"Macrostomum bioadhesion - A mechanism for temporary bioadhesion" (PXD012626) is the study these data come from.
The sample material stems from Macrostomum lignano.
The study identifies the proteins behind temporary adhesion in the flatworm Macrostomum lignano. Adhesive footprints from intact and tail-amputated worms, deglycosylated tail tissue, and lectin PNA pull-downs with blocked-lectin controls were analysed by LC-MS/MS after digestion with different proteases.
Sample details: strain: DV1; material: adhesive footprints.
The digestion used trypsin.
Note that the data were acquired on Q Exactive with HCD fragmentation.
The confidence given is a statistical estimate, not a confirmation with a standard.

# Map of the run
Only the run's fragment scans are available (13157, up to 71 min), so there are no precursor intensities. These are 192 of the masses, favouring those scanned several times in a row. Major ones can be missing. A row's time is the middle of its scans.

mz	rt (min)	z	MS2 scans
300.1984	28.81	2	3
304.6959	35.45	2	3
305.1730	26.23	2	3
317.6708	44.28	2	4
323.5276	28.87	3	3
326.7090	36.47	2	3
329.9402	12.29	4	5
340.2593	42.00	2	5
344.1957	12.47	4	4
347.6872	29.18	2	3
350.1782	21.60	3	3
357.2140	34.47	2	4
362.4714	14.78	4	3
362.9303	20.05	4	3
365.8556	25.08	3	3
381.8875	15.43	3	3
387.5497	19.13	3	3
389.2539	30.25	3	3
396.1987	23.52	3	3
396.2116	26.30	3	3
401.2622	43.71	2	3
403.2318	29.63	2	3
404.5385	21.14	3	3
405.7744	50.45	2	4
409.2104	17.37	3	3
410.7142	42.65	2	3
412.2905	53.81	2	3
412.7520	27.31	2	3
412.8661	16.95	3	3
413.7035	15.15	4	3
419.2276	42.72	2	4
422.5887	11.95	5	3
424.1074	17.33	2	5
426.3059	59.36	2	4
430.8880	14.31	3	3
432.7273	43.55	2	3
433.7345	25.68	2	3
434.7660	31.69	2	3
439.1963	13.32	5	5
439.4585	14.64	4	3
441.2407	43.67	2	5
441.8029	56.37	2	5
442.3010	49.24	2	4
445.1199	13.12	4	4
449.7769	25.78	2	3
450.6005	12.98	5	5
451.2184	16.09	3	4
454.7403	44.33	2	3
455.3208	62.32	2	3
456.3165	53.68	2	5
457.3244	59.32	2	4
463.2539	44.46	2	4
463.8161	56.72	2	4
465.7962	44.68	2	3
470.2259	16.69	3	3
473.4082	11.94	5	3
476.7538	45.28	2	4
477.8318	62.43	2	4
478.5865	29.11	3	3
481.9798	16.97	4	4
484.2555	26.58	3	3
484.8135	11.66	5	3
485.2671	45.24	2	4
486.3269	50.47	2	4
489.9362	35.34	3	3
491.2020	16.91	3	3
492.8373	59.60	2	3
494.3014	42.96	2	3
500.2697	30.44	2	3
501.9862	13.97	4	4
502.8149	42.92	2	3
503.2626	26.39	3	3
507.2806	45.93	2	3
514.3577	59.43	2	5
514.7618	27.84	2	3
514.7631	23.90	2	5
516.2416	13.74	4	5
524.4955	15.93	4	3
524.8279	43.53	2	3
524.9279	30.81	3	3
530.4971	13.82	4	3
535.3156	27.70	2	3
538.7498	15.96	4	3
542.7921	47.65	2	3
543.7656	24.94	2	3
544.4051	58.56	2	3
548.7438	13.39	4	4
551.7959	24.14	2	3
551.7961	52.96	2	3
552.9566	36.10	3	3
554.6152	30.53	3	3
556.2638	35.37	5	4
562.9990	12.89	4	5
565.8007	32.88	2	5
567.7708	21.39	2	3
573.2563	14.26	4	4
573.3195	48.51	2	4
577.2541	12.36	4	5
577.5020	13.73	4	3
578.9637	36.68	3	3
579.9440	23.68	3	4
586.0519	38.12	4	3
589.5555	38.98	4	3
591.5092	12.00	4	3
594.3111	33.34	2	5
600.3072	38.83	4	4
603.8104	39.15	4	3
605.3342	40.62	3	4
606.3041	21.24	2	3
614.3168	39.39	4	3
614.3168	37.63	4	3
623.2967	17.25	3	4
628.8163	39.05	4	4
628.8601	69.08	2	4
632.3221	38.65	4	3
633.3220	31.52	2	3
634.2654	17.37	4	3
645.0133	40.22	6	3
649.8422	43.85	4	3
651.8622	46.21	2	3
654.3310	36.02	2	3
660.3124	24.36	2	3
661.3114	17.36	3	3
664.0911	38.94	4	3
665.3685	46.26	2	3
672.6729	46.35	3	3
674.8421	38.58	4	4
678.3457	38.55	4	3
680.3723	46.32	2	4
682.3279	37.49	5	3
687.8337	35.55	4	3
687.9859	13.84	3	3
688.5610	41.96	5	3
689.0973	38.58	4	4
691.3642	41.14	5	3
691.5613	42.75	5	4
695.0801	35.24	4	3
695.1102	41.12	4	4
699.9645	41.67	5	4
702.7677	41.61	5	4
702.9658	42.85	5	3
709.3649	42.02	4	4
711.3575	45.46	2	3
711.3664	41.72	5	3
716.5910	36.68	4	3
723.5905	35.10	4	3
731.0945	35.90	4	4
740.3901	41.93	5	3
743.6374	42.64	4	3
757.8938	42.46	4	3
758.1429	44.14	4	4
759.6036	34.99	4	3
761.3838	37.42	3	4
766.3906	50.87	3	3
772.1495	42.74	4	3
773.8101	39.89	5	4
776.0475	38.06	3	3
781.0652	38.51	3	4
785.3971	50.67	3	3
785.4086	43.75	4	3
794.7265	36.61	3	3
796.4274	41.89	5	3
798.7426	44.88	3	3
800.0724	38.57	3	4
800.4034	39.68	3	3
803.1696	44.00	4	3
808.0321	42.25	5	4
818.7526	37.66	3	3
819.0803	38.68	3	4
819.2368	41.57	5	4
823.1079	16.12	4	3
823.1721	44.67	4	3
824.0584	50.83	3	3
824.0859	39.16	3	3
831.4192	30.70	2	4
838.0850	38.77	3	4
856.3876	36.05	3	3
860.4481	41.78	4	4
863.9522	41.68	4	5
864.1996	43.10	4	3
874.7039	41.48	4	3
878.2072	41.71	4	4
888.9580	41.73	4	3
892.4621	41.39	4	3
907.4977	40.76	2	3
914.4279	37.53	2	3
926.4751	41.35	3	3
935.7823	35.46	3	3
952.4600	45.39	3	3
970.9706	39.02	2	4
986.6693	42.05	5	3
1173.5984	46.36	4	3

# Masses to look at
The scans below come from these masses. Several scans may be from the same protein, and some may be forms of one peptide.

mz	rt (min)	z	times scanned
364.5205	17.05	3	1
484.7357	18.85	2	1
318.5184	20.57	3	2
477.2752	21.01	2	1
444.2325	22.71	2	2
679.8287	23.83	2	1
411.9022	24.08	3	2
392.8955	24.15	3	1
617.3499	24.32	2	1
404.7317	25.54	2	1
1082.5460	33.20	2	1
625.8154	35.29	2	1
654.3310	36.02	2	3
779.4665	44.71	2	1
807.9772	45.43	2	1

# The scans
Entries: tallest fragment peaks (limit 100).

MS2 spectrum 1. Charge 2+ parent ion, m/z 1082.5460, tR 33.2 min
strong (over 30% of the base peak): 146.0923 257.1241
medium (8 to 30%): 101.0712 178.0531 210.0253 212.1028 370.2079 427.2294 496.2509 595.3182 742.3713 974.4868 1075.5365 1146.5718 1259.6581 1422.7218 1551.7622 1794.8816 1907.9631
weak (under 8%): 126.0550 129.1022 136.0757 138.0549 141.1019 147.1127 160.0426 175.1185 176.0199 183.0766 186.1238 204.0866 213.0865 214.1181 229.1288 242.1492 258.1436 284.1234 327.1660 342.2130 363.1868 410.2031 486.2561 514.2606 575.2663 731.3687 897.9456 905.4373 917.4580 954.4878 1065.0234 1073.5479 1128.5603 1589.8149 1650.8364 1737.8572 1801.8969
Explained peaks: 101.0712 (a1), 129.1022 (y1-H2O), 136.0757 (Y immonium), 147.1127 (y1), 213.0865 (int(PD)), 229.1288 (a2), 242.1492 (int(QI)), 257.1241 (b2), 258.1436 (y2-H2O), 342.2130 (a3), 363.1868 (y3), 370.2079 (b3), 410.2031 (b4-NH3), 427.2294 (b4), 496.2509 (b5-H2O), 514.2606 (b5), 575.2663 (y5), 595.3182 (b6-H2O), 731.3687 (y6), 742.3713 (b7), 897.9456 (y17^2), 905.4373 (b8), 954.4878 (y18^2), 974.4868 (y9), 1073.5479 (precursor-H2O^2), 1075.5365 (y10), 1128.5603 (y11-H2O), 1146.5718 (y11), 1259.6581 (y12), 1422.7218 (y13), 1551.7622 (y14), 1589.8149 (b15), 1650.8364 (y15), 1737.8572 (y16), 1794.8816 (y17), 1801.8969 (b17), 1907.9631 (y18)
Shortlist:
  [+57.0215]-AQIGSVEYLATGSVRPDSEK, moderate, 70%
From: VWFD domain-containing protein (A0A1I8GGF5), if the peptide is right

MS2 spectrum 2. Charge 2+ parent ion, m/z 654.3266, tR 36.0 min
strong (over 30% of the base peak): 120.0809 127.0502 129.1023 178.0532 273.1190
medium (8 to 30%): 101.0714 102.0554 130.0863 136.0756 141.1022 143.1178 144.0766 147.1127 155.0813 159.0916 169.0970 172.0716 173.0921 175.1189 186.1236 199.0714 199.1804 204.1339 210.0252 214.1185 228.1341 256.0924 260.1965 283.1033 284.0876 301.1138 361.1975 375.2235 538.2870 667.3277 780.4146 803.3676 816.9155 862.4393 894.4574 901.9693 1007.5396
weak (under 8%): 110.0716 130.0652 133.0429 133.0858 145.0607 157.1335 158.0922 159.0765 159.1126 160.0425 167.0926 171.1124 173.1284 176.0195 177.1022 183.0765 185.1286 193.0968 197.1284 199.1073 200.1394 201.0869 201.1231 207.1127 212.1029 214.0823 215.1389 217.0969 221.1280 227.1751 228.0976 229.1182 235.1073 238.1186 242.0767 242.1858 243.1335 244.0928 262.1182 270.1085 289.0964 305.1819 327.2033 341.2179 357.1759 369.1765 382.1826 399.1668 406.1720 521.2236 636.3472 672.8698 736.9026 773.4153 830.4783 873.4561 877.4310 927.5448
Explained peaks: 102.0554 (E immonium), 129.1023 (y1-H2O), 130.0863 (y1-NH3), 136.0756 (Y immonium), 144.0766 (a1), 147.1127 (y1), 172.0716 (b1), 242.1858 (y2-H2O), 260.1965 (y2), 273.1190 (a2), 283.1033 (b2-H2O), 284.0876 (b2-NH3), 301.1138 (b2), 341.2179 (int(LNL)), 357.1759 (int(ELN)), 375.2235 (y3), 521.2236 (int(LEYD)), 538.2870 (y4), 667.3277 (y5), 780.4146 (y6), 877.4310 (y7-NH3), 894.4574 (y7), 1007.5396 (y8)
Shortlist:
  [+57.0215]-NELNLEYDLK, strong, 85%
From: VWFD domain-containing protein (A0A1I8GGF5)

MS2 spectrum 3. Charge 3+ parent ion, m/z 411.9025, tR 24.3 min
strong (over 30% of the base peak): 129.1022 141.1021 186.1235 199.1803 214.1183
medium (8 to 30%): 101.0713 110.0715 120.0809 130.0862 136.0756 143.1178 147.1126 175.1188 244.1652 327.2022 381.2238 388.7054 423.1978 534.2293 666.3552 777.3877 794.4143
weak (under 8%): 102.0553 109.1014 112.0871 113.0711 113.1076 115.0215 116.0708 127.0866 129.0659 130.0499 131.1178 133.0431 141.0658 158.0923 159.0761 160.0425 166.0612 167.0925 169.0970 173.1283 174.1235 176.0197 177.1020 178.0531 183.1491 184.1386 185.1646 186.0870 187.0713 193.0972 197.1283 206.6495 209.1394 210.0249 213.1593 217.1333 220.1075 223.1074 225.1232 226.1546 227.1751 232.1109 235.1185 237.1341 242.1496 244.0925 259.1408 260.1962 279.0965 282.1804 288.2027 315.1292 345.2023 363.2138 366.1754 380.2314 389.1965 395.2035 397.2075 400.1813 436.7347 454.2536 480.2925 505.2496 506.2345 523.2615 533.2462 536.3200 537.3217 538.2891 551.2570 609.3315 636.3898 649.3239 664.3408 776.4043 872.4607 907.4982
Explained peaks: 101.0713 (Q immonium), 102.0553 (E immonium), 110.0715 (H immonium), 129.1022 (y1-H2O), 130.0862 (y1-NH3), 147.1126 (y1), 158.0923 (int(QG-CO)), 159.0761 (int(GE-CO)), 185.1646 (int(VI-CO)), 186.0870 (int(QG)), 186.1235 (a2), 187.0713 (int(GE)), 199.1803 (int(II-CO)), 209.1394 (int(VH-CO)), 213.1593 (int(VI)), 214.1183 (b2), 226.1546 (y2-H2O), 227.1751 (int(II)), 235.1185 (int(HP)), 237.1341 (int(VH)), 242.1496 (int(IQ)), 244.1652 (y2), 315.1292 (int(QGE)), 327.2022 (b3), 363.2138 (y3-H2O), 366.1754 (int(EVH)), 381.2238 (y3), 388.7054 (y7-H2O^2), 389.1965 (y7-NH3^2), 423.1978 (int(GEVH)), 454.2536 (y8^2), 480.2925 (y4), 609.3315 (y5), 649.3239 (y6-NH3), 666.3552 (y6), 776.4043 (y7-H2O), 777.3877 (y7-NH3), 794.4143 (y7), 907.4982 (y8)
Shortlist:
  [+57.0215]-GVIIQGEVHPK, moderate, 70%
From: VWFD domain-containing protein (A0A1I8GGF5), if the peptide is right

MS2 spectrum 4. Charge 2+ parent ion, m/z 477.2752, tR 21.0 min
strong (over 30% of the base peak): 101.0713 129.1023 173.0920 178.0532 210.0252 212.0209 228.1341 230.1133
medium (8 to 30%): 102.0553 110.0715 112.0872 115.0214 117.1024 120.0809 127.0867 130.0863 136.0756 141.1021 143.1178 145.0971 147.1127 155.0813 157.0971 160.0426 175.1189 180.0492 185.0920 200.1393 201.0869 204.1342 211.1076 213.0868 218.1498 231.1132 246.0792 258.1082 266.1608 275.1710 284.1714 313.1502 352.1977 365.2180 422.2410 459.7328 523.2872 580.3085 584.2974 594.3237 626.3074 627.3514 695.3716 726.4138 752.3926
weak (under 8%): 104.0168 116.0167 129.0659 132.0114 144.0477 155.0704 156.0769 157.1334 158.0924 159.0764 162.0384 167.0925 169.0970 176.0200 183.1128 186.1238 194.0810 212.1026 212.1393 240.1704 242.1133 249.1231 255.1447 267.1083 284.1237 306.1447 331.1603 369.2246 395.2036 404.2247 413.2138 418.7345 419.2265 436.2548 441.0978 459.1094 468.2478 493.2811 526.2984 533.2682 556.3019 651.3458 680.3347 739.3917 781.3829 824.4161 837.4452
Explained peaks: 101.0713 (Q immonium), 102.0553 (E immonium), 110.0715 (H immonium), 129.1023 (y1-H2O), 130.0863 (y1-NH3), 147.1127 (y1), 200.1393 (a2), 211.1076 (b2-NH3), 228.1341 (b2), 266.1608 (y2-H2O), 284.1714 (y2), 395.2036 (y3-H2O), 404.2247 (b7^2), 413.2138 (y3), 418.7345 (y7-H2O^2), 419.2265 (y7-NH3^2), 526.2984 (y4), 627.3514 (y5), 726.4138 (y6), 837.4452 (y7-NH3)
Shortlist:
  VQVTLEHK, weak, 45%
  VQVTIEHK, weak, 45%
From: VWFD domain-containing protein (A0A1I8GGF5)

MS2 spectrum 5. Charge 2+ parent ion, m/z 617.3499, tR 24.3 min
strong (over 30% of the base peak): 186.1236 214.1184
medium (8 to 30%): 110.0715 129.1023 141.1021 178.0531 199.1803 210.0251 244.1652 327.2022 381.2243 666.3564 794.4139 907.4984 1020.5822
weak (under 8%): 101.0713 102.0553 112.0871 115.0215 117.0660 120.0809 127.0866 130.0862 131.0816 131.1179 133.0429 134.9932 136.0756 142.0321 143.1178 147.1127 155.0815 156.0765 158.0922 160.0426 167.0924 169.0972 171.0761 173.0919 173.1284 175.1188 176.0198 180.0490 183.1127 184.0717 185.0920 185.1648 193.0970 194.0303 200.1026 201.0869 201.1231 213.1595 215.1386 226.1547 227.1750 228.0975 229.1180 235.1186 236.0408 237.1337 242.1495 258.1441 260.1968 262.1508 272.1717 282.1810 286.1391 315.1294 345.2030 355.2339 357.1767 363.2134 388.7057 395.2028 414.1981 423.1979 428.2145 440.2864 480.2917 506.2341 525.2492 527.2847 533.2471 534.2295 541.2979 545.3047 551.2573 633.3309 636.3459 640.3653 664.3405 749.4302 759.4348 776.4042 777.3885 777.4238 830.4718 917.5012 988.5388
Explained peaks: 101.0713 (Q immonium), 102.0553 (E immonium), 110.0715 (H immonium), 129.1023 (y1-H2O), 130.0862 (y1-NH3), 147.1127 (y1), 185.1648 (int(VI-CO)), 186.1236 (a2), 199.1803 (int(II-CO)), 201.1231 (int(EV-CO)), 213.1595 (int(VI)), 214.1184 (b2), 226.1547 (y2-H2O), 227.1750 (int(II)), 229.1180 (int(EV)), 235.1186 (int(HP)), 237.1337 (int(VH)), 242.1495 (int(IQ)), 244.1652 (y2), 286.1391 (int(GEV)), 315.1294 (int(QGE)), 327.2022 (b3), 355.2339 (int(IIQ)), 363.2134 (y3-H2O), 381.2243 (y3), 388.7057 (y7-H2O^2), 414.1981 (int(QGEV)), 423.1979 (int(GEVH)), 428.2145 (int(IQGE)), 440.2864 (b4), 480.2917 (y4), 666.3564 (y6), 776.4042 (y7-H2O), 777.3885 (y7-NH3), 794.4139 (y7), 907.4984 (y8), 1020.5822 (y9)
Shortlist:
  [+57.0215]-GVIIQGEVHPK, moderate, 70%
From: VWFD domain-containing protein (A0A1I8GGF5), if the peptide is right

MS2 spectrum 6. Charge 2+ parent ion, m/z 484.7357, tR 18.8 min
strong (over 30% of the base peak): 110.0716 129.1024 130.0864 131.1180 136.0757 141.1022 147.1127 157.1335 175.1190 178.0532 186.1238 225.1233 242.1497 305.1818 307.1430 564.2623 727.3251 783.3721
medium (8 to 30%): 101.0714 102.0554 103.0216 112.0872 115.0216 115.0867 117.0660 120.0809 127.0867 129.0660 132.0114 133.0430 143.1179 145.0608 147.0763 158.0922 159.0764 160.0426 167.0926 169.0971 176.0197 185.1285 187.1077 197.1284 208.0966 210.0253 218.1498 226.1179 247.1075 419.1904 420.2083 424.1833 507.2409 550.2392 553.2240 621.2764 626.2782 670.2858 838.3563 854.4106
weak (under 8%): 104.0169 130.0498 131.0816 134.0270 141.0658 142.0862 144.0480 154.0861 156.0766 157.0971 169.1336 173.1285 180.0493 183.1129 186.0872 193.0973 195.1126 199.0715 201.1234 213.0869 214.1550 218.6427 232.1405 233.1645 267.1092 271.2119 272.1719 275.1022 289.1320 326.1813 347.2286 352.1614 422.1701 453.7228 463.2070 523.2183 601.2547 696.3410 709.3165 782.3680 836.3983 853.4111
Explained peaks: 101.0714 (Q immonium), 129.1024 (y1-H2O), 130.0864 (y1-NH3), 136.0757 (Y immonium), 147.1127 (y1), 201.1234 (y2-NH3), 214.1550 (a2), 218.1498 (y2), 225.1233 (b2-NH3), 242.1497 (b2), 305.1818 (y3), 419.1904 (y8-H2O^2), 420.2083 (y4), 507.2409 (y5), 564.2623 (y6), 709.3165 (y7-H2O), 727.3251 (y7), 838.3563 (y8-NH3)
Shortlist:
  LQYGSDSAK, very strong, 99%
From: VWFD domain-containing protein (A0A1I8GGF5)

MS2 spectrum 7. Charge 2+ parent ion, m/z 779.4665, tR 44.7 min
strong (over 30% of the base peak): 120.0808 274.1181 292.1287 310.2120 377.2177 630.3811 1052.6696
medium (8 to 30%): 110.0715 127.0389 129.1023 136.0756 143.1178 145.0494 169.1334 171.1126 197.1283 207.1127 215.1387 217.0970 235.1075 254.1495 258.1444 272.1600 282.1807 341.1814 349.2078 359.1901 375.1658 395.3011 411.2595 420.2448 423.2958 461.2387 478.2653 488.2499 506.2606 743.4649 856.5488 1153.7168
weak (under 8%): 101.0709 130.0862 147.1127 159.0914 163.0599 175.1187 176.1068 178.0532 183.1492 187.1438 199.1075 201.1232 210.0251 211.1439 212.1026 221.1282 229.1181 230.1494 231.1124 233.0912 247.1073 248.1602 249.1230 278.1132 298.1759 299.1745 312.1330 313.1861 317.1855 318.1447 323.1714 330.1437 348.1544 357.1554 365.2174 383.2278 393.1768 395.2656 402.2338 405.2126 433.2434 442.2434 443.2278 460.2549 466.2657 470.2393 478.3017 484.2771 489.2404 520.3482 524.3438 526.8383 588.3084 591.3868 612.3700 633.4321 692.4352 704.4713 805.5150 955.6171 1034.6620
Explained peaks: 120.0808 (F immonium), 129.1023 (y1-H2O), 130.0862 (y1-NH3), 143.1178 (int(GL-CO)), 147.1127 (y1), 169.1334 (int(PV-CO)), 171.1126 (int(GL)), 183.1492 (int(LP-CO)), 187.1438 (int(LT-CO)), 197.1283 (int(PV)), 199.1075 (int(TP)), 207.1127 (a2), 211.1439 (int(LP)), 215.1387 (int(LT)), 217.0970 (b2-H2O), 230.1494 (y2-H2O), 235.1075 (b2), 248.1602 (y2), 254.1495 (int(GLT-H2O)), 258.1444 (int(SGL)), 272.1600 (int(GLT)), 274.1181 (b3-H2O), 282.1807 (int(PIA)), 292.1287 (b3), 298.1759 (int(TPV)), 310.2120 (int(PVL)), 349.2078 (y3), 359.1901 (int(SGLT)), 377.2177 (a4), 383.2278 (int(PIAT)), 395.2656 (int(LPIA)), 402.2338 (y4-H2O), 405.2126 (b4), 411.2595 (int(LTPV)), 420.2448 (y4), 423.2958 (int(PVLL)), 478.2653 (a5), 484.2771 (int(PIATT)), 488.2499 (b5-H2O), 506.2606 (b5), 520.3482 (int(PVLLP)), 526.8383 (y10^2), 612.3700 (y6-H2O), 630.3811 (y6), 633.4321 (int(PVLLPI)), 743.4649 (y7), 856.5488 (y8), 955.6171 (y9), 1034.6620 (y10-H2O), 1052.6696 (y10), 1153.7168 (y11)
Shortlist:
  FSGLTPVLLPIATTK, very strong, 99%
From: VWFD domain-containing protein (A0A1I8GGF5)

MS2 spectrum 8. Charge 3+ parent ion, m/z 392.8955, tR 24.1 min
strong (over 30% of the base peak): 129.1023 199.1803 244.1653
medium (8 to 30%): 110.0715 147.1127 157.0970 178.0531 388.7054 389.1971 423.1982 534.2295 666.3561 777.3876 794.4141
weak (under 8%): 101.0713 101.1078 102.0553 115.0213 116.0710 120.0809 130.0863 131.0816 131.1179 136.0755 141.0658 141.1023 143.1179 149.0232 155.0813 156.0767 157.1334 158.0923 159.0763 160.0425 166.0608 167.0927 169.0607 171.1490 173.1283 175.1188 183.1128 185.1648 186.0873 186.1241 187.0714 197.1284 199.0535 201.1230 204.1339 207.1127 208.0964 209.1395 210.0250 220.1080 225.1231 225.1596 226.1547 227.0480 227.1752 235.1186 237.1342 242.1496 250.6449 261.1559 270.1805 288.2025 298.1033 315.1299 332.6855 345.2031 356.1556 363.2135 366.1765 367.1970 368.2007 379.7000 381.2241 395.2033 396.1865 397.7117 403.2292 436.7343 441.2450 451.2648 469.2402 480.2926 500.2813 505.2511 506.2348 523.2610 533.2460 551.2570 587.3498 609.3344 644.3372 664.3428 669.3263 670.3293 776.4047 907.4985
Explained peaks: 101.0713 (Q immonium), 101.1078 (K immonium), 102.0553 (E immonium), 110.0715 (H immonium), 129.1023 (a2), 130.0863 (y1-NH3), 147.1127 (y1), 157.0970 (b2), 158.0923 (int(QG-CO)), 159.0763 (int(GE-CO)), 169.0607 (int(GE-H2O)), 186.0873 (int(QG)), 187.0714 (int(GE)), 199.1803 (int(II-CO)), 209.1395 (int(VH-CO)), 226.1547 (y2-H2O), 227.1752 (int(II)), 235.1186 (int(HP)), 237.1342 (int(VH)), 242.1496 (int(IQ)), 244.1653 (y2), 270.1805 (b3), 315.1299 (int(QGE)), 363.2135 (y3-H2O), 366.1765 (int(EVH)), 381.2241 (y3), 388.7054 (y7-H2O^2), 389.1971 (y7-NH3^2), 397.7117 (y7^2), 423.1982 (int(GEVH)), 480.2926 (y4), 609.3344 (y5), 666.3561 (y6), 776.4047 (y7-H2O), 777.3876 (y7-NH3), 794.4141 (y7), 907.4985 (y8)
Shortlist:
  GVIIQGEVHPK, very strong, 99%
From: VWFD domain-containing protein (A0A1I8GGF5)

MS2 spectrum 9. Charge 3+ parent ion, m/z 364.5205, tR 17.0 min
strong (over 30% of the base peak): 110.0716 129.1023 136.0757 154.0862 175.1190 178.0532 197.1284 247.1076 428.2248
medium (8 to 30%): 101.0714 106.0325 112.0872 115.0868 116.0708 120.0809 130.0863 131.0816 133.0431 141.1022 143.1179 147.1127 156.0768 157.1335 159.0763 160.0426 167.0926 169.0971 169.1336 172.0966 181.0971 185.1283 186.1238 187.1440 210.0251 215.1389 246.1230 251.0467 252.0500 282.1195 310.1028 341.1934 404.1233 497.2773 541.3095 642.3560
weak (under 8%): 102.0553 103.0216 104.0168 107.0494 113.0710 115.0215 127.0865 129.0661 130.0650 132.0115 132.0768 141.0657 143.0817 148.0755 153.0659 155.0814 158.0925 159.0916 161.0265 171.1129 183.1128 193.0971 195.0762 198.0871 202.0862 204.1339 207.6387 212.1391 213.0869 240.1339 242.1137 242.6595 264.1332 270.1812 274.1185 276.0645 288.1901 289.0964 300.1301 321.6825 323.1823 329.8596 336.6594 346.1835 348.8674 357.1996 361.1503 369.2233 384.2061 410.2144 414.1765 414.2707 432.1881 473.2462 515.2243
Explained peaks: 101.0714 (a1), 110.0716 (H immonium), 129.1023 (y1-H2O), 130.0863 (y1-NH3), 136.0757 (Y immonium), 147.1127 (y1), 264.1332 (a2), 274.1185 (b2-H2O), 321.6825 (y5^2), 323.1823 (y2-H2O), 341.1934 (y2), 357.1996 (y6^2), 361.1503 (b3-H2O), 410.2144 (y3-H2O), 428.2248 (y3), 432.1881 (b4-H2O), 473.2462 (y8-H2O^2), 541.3095 (y4), 642.3560 (y5)
Shortlist:
  QYSATISH[+57.0215]K, moderate, 75%
From: VWFD domain-containing protein (A0A1I8GGF5), if the peptide is right

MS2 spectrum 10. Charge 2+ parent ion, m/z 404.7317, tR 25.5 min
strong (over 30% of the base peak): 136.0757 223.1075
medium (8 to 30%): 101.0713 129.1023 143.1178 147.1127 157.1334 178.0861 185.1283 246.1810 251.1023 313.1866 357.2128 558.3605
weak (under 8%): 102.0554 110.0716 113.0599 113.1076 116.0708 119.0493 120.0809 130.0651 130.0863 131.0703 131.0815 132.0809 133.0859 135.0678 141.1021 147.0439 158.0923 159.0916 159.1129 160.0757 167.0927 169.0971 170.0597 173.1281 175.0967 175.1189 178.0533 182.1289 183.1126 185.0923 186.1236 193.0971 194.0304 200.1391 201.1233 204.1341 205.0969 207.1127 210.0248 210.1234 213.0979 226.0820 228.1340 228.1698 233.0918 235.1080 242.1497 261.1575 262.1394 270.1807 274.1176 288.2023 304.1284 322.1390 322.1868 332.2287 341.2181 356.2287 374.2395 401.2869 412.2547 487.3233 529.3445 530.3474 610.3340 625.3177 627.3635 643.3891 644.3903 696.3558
Explained peaks: 101.0713 (Q immonium), 129.1023 (y1-H2O), 130.0863 (y1-NH3), 136.0757 (Y immonium), 147.1127 (y1), 157.1334 (int(AI-CO)), 185.1283 (int(AI)), 200.1391 (int(QV-CO)), 207.1127 (int(YA-CO)), 223.1075 (a2), 228.1340 (int(QV)), 228.1698 (y2-H2O), 233.0918 (b2-H2O), 235.1080 (int(YA)), 242.1497 (int(IQ)), 246.1810 (y2), 251.1023 (b2), 304.1284 (b3-H2O), 313.1866 (int(AIQ)), 322.1390 (b3), 341.2181 (int(IQV)), 356.2287 (y3-H2O), 357.2128 (y3-NH3), 374.2395 (y3), 412.2547 (int(AIQV)), 487.3233 (y4), 558.3605 (y5)
Shortlist:
  SYAIQVK, strong, 95%
From: VWFD domain-containing protein (A0A1I8GGF5)

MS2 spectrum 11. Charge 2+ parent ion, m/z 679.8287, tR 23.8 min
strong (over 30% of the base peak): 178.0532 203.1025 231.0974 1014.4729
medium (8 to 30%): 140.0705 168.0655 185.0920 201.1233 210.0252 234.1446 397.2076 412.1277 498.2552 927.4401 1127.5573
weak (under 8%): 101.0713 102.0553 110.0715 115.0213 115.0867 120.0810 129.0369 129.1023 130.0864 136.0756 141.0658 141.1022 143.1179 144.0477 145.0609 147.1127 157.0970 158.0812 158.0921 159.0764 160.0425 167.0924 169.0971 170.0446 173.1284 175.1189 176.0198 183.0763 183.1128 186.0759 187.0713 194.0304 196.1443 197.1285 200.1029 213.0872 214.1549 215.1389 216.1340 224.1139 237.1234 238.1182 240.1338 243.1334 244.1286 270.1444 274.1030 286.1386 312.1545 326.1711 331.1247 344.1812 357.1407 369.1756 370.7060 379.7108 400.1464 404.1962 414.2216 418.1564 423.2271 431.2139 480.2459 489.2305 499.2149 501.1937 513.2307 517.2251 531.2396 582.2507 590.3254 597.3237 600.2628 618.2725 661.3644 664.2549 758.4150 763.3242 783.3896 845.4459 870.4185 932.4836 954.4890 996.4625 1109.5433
Explained peaks: 102.0553 (E immonium), 129.1023 (y1-H2O), 130.0864 (y1-NH3), 136.0756 (Y immonium), 145.0609 (int(SG)), 147.1127 (y1), 159.0764 (int(GE-CO)), 173.1284 (int(IS-CO)), 183.1128 (int(IS-H2O)), 187.0713 (int(GE)), 201.1233 (int(IS)), 203.1025 (a2), 213.0872 (b2-H2O), 215.1389 (int(EI-CO)), 216.1340 (y2-H2O), 231.0974 (b2), 234.1446 (y2), 243.1334 (int(EI)), 274.1030 (int(SGE)), 286.1386 (int(GEV)), 326.1711 (b3-H2O), 331.1247 (int(GSGE)), 344.1812 (b3), 397.2076 (y3), 431.2139 (b4), 480.2459 (y4-H2O), 498.2552 (y4), 597.3237 (y5), 783.3896 (y7), 870.4185 (y8), 927.4401 (y9), 996.4625 (y10-H2O), 1014.4729 (y10), 1109.5433 (y11-H2O), 1127.5573 (y11)
Shortlist:
  TEISGSGEVTYSK via the M+1 peak, very strong, 99%
From: VWFD domain-containing protein (A0A1I8GGF5)

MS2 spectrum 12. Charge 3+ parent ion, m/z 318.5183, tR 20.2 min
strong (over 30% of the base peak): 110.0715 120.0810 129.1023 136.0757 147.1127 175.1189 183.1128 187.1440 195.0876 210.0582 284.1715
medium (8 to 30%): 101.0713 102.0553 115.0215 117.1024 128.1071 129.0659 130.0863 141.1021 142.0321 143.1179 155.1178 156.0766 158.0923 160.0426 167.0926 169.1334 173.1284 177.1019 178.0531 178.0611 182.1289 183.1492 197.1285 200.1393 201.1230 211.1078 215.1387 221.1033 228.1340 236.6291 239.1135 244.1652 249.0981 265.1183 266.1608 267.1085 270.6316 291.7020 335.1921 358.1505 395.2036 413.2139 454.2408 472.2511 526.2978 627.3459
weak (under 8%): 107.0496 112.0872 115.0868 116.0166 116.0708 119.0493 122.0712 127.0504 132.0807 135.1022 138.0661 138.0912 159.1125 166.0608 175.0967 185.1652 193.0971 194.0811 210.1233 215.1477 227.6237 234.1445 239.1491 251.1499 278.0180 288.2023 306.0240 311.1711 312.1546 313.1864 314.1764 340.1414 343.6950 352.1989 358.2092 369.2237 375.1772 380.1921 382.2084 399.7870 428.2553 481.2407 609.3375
Explained peaks: 101.0713 (Q immonium), 102.0553 (E immonium), 110.0715 (H immonium), 129.1023 (y1-H2O), 130.0863 (y1-NH3), 147.1127 (y1), 200.1393 (a2), 210.1233 (b2-H2O), 211.1078 (b2-NH3), 228.1340 (b2), 266.1608 (y2-H2O), 284.1715 (y2), 314.1764 (y5^2), 380.1921 (int(LEH)), 395.2036 (y3-H2O), 413.2139 (y3), 481.2407 (int(TLEH)), 526.2978 (y4), 609.3375 (y5-H2O), 627.3459 (y5)
Shortlist:
  VQVTLEHK, weak, 50%
  VQVTIEHK, weak, 50%
From: VWFD domain-containing protein (A0A1I8GGF5)

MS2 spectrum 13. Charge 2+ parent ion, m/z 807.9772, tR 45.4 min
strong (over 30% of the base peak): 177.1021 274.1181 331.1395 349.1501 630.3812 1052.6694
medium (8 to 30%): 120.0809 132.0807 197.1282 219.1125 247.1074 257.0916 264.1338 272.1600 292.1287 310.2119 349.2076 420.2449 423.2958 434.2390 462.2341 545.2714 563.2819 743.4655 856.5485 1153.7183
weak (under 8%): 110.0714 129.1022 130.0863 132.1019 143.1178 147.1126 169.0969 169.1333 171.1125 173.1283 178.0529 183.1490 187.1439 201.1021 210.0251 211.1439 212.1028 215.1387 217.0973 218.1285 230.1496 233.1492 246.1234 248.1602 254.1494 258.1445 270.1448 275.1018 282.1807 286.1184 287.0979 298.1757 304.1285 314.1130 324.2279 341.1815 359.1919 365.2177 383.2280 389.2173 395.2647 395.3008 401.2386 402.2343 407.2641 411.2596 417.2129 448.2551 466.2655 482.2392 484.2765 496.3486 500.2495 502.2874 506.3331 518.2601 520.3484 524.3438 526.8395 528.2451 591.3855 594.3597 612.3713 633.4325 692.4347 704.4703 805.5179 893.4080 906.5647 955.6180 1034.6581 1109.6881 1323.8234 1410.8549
Against scan 7, this peptide measures about 57.02 Da heavier. Shared peaks include that scan's y4, y6, y7, y8, y9, y10, y10^2 and y11. Shifted by that mass: that scan's b2 to 292.1287, b3 to 349.1501, b4 to 462.2341, b5 to 563.2819.
Explained peaks: 120.0809 (F immonium), 129.1022 (y1-H2O), 130.0863 (y1-NH3), 143.1178 (int(GL-CO)), 147.1126 (y1), 169.1333 (int(PV-CO)), 171.1125 (int(GL)), 177.1021 (a1), 183.1490 (int(LP-CO)), 187.1439 (int(LT-CO)), 197.1282 (int(PV)), 211.1439 (int(LP)), 215.1387 (int(LT)), 230.1496 (y2-H2O), 248.1602 (y2), 254.1494 (int(GLT-H2O)), 258.1445 (int(SGL)), 264.1338 (a2), 272.1600 (int(GLT)), 274.1181 (b2-H2O), 282.1807 (int(PIA)), 292.1287 (b2), 298.1757 (int(TPV)), 310.2119 (int(PVL)), 324.2279 (int(LLP)), 331.1395 (b3-H2O), 349.1501 (b3), 349.2076 (y3), 359.1919 (int(SGLT)), 383.2280 (int(PIAT)), 395.2647 (int(LPIA)), 402.2343 (y4-H2O), 411.2596 (int(LTPV)), 420.2449 (y4), 423.2958 (int(PVLL)), 434.2390 (a4), 462.2341 (b4), 484.2765 (int(PIATT)), 520.3484 (int(PVLLP)), 526.8395 (y10^2), 545.2714 (b5-H2O), 563.2819 (b5), 612.3713 (y6-H2O), 630.3812 (y6), 633.4325 (int(PVLLPI)), 743.4655 (y7), 856.5485 (y8), 955.6180 (y9), 1034.6581 (y10-H2O), 1052.6694 (y10), 1153.7183 (y11), 1323.8234 (y13), 1410.8549 (y14)
Shortlist:
  [+57.0215]-FSGLTPVLLPIATTK, strong, 90%
From: VWFD domain-containing protein (A0A1I8GGF5)

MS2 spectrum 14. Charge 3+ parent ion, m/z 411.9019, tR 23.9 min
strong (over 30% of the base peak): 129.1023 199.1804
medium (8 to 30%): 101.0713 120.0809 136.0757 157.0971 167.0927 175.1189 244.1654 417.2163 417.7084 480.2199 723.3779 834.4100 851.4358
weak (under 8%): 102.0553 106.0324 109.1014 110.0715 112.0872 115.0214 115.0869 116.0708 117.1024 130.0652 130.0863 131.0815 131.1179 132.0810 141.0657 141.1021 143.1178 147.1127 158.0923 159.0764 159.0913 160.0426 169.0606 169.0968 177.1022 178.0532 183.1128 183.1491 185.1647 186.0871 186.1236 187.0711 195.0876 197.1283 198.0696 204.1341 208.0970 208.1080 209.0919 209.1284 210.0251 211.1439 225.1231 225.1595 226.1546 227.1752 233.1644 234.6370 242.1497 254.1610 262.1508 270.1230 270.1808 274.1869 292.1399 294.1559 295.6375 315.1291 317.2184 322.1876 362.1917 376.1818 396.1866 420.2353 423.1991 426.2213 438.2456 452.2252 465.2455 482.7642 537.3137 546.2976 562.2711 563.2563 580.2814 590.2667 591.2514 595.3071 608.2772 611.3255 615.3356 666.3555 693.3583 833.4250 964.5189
Relative to scan 8, the neutral mass is about 57.02 Da heavier. Recurring here: that scan's b2, b3, y1 and y2. Shifted by that mass: that scan's y3 to 438.2456, y4 to 537.3137, y5 to 666.3555, y6 to 723.3779, y7 to 851.4358.
Explained peaks: 101.0713 (Q immonium), 102.0553 (E immonium), 110.0715 (H immonium), 129.1023 (a2), 130.0863 (y1-NH3), 147.1127 (y1), 157.0971 (b2), 158.0923 (int(QG-CO)), 159.0764 (int(GE-CO)), 169.0606 (int(GE-H2O)), 186.0871 (int(QG)), 187.0711 (int(GE)), 199.1804 (int(II-CO)), 226.1546 (y2-H2O), 227.1752 (int(II)), 242.1497 (int(IQ)), 244.1654 (y2), 270.1808 (b3), 292.1399 (int(H[+57.0215]P)), 294.1559 (int(VH[+57.0215])), 315.1291 (int(QGE)), 362.1917 (y6^2), 417.2163 (y7-H2O^2), 417.7084 (y7-NH3^2), 420.2353 (y3-H2O), 423.1991 (int(EVH[+57.0215])), 426.2213 (y7^2), 438.2456 (y3), 480.2199 (int(GEVH[+57.0215])), 482.7642 (y8^2), 537.3137 (y4), 666.3555 (y5), 723.3779 (y6), 833.4250 (y7-H2O), 834.4100 (y7-NH3), 851.4358 (y7), 964.5189 (y8)
Shortlist:
  GVIIQGEVH[+57.0215]PK, strong, 90%
From: VWFD domain-containing protein (A0A1I8GGF5)

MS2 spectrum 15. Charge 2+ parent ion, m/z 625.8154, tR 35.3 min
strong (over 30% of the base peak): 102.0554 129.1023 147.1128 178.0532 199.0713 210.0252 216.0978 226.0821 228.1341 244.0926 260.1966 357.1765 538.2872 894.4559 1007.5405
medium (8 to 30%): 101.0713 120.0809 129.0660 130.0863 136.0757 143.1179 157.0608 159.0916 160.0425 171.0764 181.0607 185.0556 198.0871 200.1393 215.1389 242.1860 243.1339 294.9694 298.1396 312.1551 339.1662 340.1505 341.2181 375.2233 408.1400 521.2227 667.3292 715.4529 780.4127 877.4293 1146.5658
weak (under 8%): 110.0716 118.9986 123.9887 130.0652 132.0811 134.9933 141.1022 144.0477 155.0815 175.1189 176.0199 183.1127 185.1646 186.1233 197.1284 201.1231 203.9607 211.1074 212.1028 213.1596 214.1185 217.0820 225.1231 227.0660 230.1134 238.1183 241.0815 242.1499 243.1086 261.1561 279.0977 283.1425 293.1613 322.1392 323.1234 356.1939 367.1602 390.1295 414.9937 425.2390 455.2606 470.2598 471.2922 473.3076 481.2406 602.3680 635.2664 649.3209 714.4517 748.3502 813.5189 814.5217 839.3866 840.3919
Against scan 2, the neutral mass is about 57.02 Da lighter. The peaks in common include scan 2's y1, y2, y3, y4, y5, y6, y7 and y8. Moved by the same mass: scan 2's b2 to 244.0926.
Explained peaks: 102.0554 (E immonium), 129.1023 (y1-H2O), 130.0863 (y1-NH3), 136.0757 (Y immonium), 147.1128 (y1), 200.1393 (int(LN-CO)), 215.1389 (int(EL-CO)), 216.0978 (a2), 225.1231 (int(EL-H2O)), 226.0821 (b2-H2O), 227.0660 (b2-NH3), 228.1341 (int(LN)), 242.1860 (y2-H2O), 243.1339 (int(EL)), 244.0926 (b2), 260.1966 (y2), 279.0977 (int(YD)), 339.1662 (b3-H2O), 340.1505 (b3-NH3), 341.2181 (int(LNL)), 357.1765 (b3), 375.2233 (y3), 390.1295 (int(EYD-H2O)), 408.1400 (int(EYD)), 470.2598 (int(ELNL)), 521.2227 (int(LEYD)), 538.2872 (y4), 649.3209 (y5-H2O), 667.3292 (y5), 780.4127 (y6), 877.4293 (y7-NH3), 894.4559 (y7), 1007.5405 (y8)
Shortlist:
  NELNLEYDLK, very strong, 99%
From: VWFD domain-containing protein (A0A1I8GGF5)

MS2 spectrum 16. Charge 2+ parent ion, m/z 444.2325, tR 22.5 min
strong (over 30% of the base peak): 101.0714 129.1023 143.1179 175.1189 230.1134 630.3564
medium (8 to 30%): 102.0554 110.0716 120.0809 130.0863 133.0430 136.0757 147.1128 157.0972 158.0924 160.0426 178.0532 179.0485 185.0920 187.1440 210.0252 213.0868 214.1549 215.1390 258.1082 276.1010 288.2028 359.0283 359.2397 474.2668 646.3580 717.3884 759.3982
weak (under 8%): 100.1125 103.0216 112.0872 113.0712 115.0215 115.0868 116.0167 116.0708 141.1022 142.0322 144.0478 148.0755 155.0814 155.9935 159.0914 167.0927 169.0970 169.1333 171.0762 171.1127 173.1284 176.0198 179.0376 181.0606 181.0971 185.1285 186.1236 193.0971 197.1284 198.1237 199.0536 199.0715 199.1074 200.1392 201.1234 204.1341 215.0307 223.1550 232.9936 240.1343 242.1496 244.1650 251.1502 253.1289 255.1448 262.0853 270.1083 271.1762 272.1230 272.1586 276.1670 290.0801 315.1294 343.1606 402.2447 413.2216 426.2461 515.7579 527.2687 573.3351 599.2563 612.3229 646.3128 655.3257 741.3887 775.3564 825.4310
Explained peaks: 101.0714 (a1), 102.0554 (E immonium), 112.0872 (R-NH3 immonium), 158.0924 (y1-NH3), 175.1189 (y1), 230.1134 (a2), 258.1082 (b2), 271.1762 (y2-NH3), 272.1230 (int(GVD)), 288.2028 (y2), 315.1294 (b3), 343.1606 (int(GVDA)), 359.2397 (y3), 474.2668 (y4), 573.3351 (y5), 630.3564 (y6), 741.3887 (y7-H2O), 759.3982 (y7)
Shortlist:
  [+57.0215]-AEGVDAIR, strong, 85%
From: VWFD domain-containing protein (A0A1I8GGF5)

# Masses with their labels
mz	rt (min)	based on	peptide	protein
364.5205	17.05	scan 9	QYSATISH[+57.0215]K (uncertain)	VWFD domain-containing protein (A0A1I8GGF5), if the peptide is right
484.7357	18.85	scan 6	LQYGSDSAK	VWFD domain-containing protein (A0A1I8GGF5)
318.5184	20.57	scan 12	VQVTLEHK (I or L uncertain)	VWFD domain-containing protein (A0A1I8GGF5)
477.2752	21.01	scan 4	VQVTLEHK (I or L uncertain)	VWFD domain-containing protein (A0A1I8GGF5)
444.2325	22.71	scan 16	[+57.0215]-AEGVDAIR	VWFD domain-containing protein (A0A1I8GGF5)
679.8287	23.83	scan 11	TEISGSGEVTYSK via the M+1 peak	VWFD domain-containing protein (A0A1I8GGF5)
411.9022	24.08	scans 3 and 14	GVIIQGEVH[+57.0215]PK	VWFD domain-containing protein (A0A1I8GGF5)
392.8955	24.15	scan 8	GVIIQGEVHPK	VWFD domain-containing protein (A0A1I8GGF5)
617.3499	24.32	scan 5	[+57.0215]-GVIIQGEVHPK (uncertain)	VWFD domain-containing protein (A0A1I8GGF5), if the peptide is right
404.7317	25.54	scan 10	SYAIQVK	VWFD domain-containing protein (A0A1I8GGF5)
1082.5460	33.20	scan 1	[+57.0215]-AQIGSVEYLATGSVRPDSEK (uncertain)	VWFD domain-containing protein (A0A1I8GGF5), if the peptide is right
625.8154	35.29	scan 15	NELNLEYDLK	VWFD domain-containing protein (A0A1I8GGF5)
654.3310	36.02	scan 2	[+57.0215]-NELNLEYDLK	VWFD domain-containing protein (A0A1I8GGF5)
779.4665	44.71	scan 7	FSGLTPVLLPIATTK	VWFD domain-containing protein (A0A1I8GGF5)
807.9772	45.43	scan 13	[+57.0215]-FSGLTPVLLPIATTK	VWFD domain-containing protein (A0A1I8GGF5)

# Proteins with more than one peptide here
- Scans 2, 4, 6, 7, 8, 10, 11, 12, 13, 14, 15 and 16: 8 peptides of VWFD domain-containing protein (A0A1I8GGF5). These scans cover residues 1124-1134, 1141-1163, 1172-1181, 1267-1275, 1295-1307, 1385-1391 and 1424-1431 of its 3924 residues. Scans 1, 3, 5 and 9 may belong here too.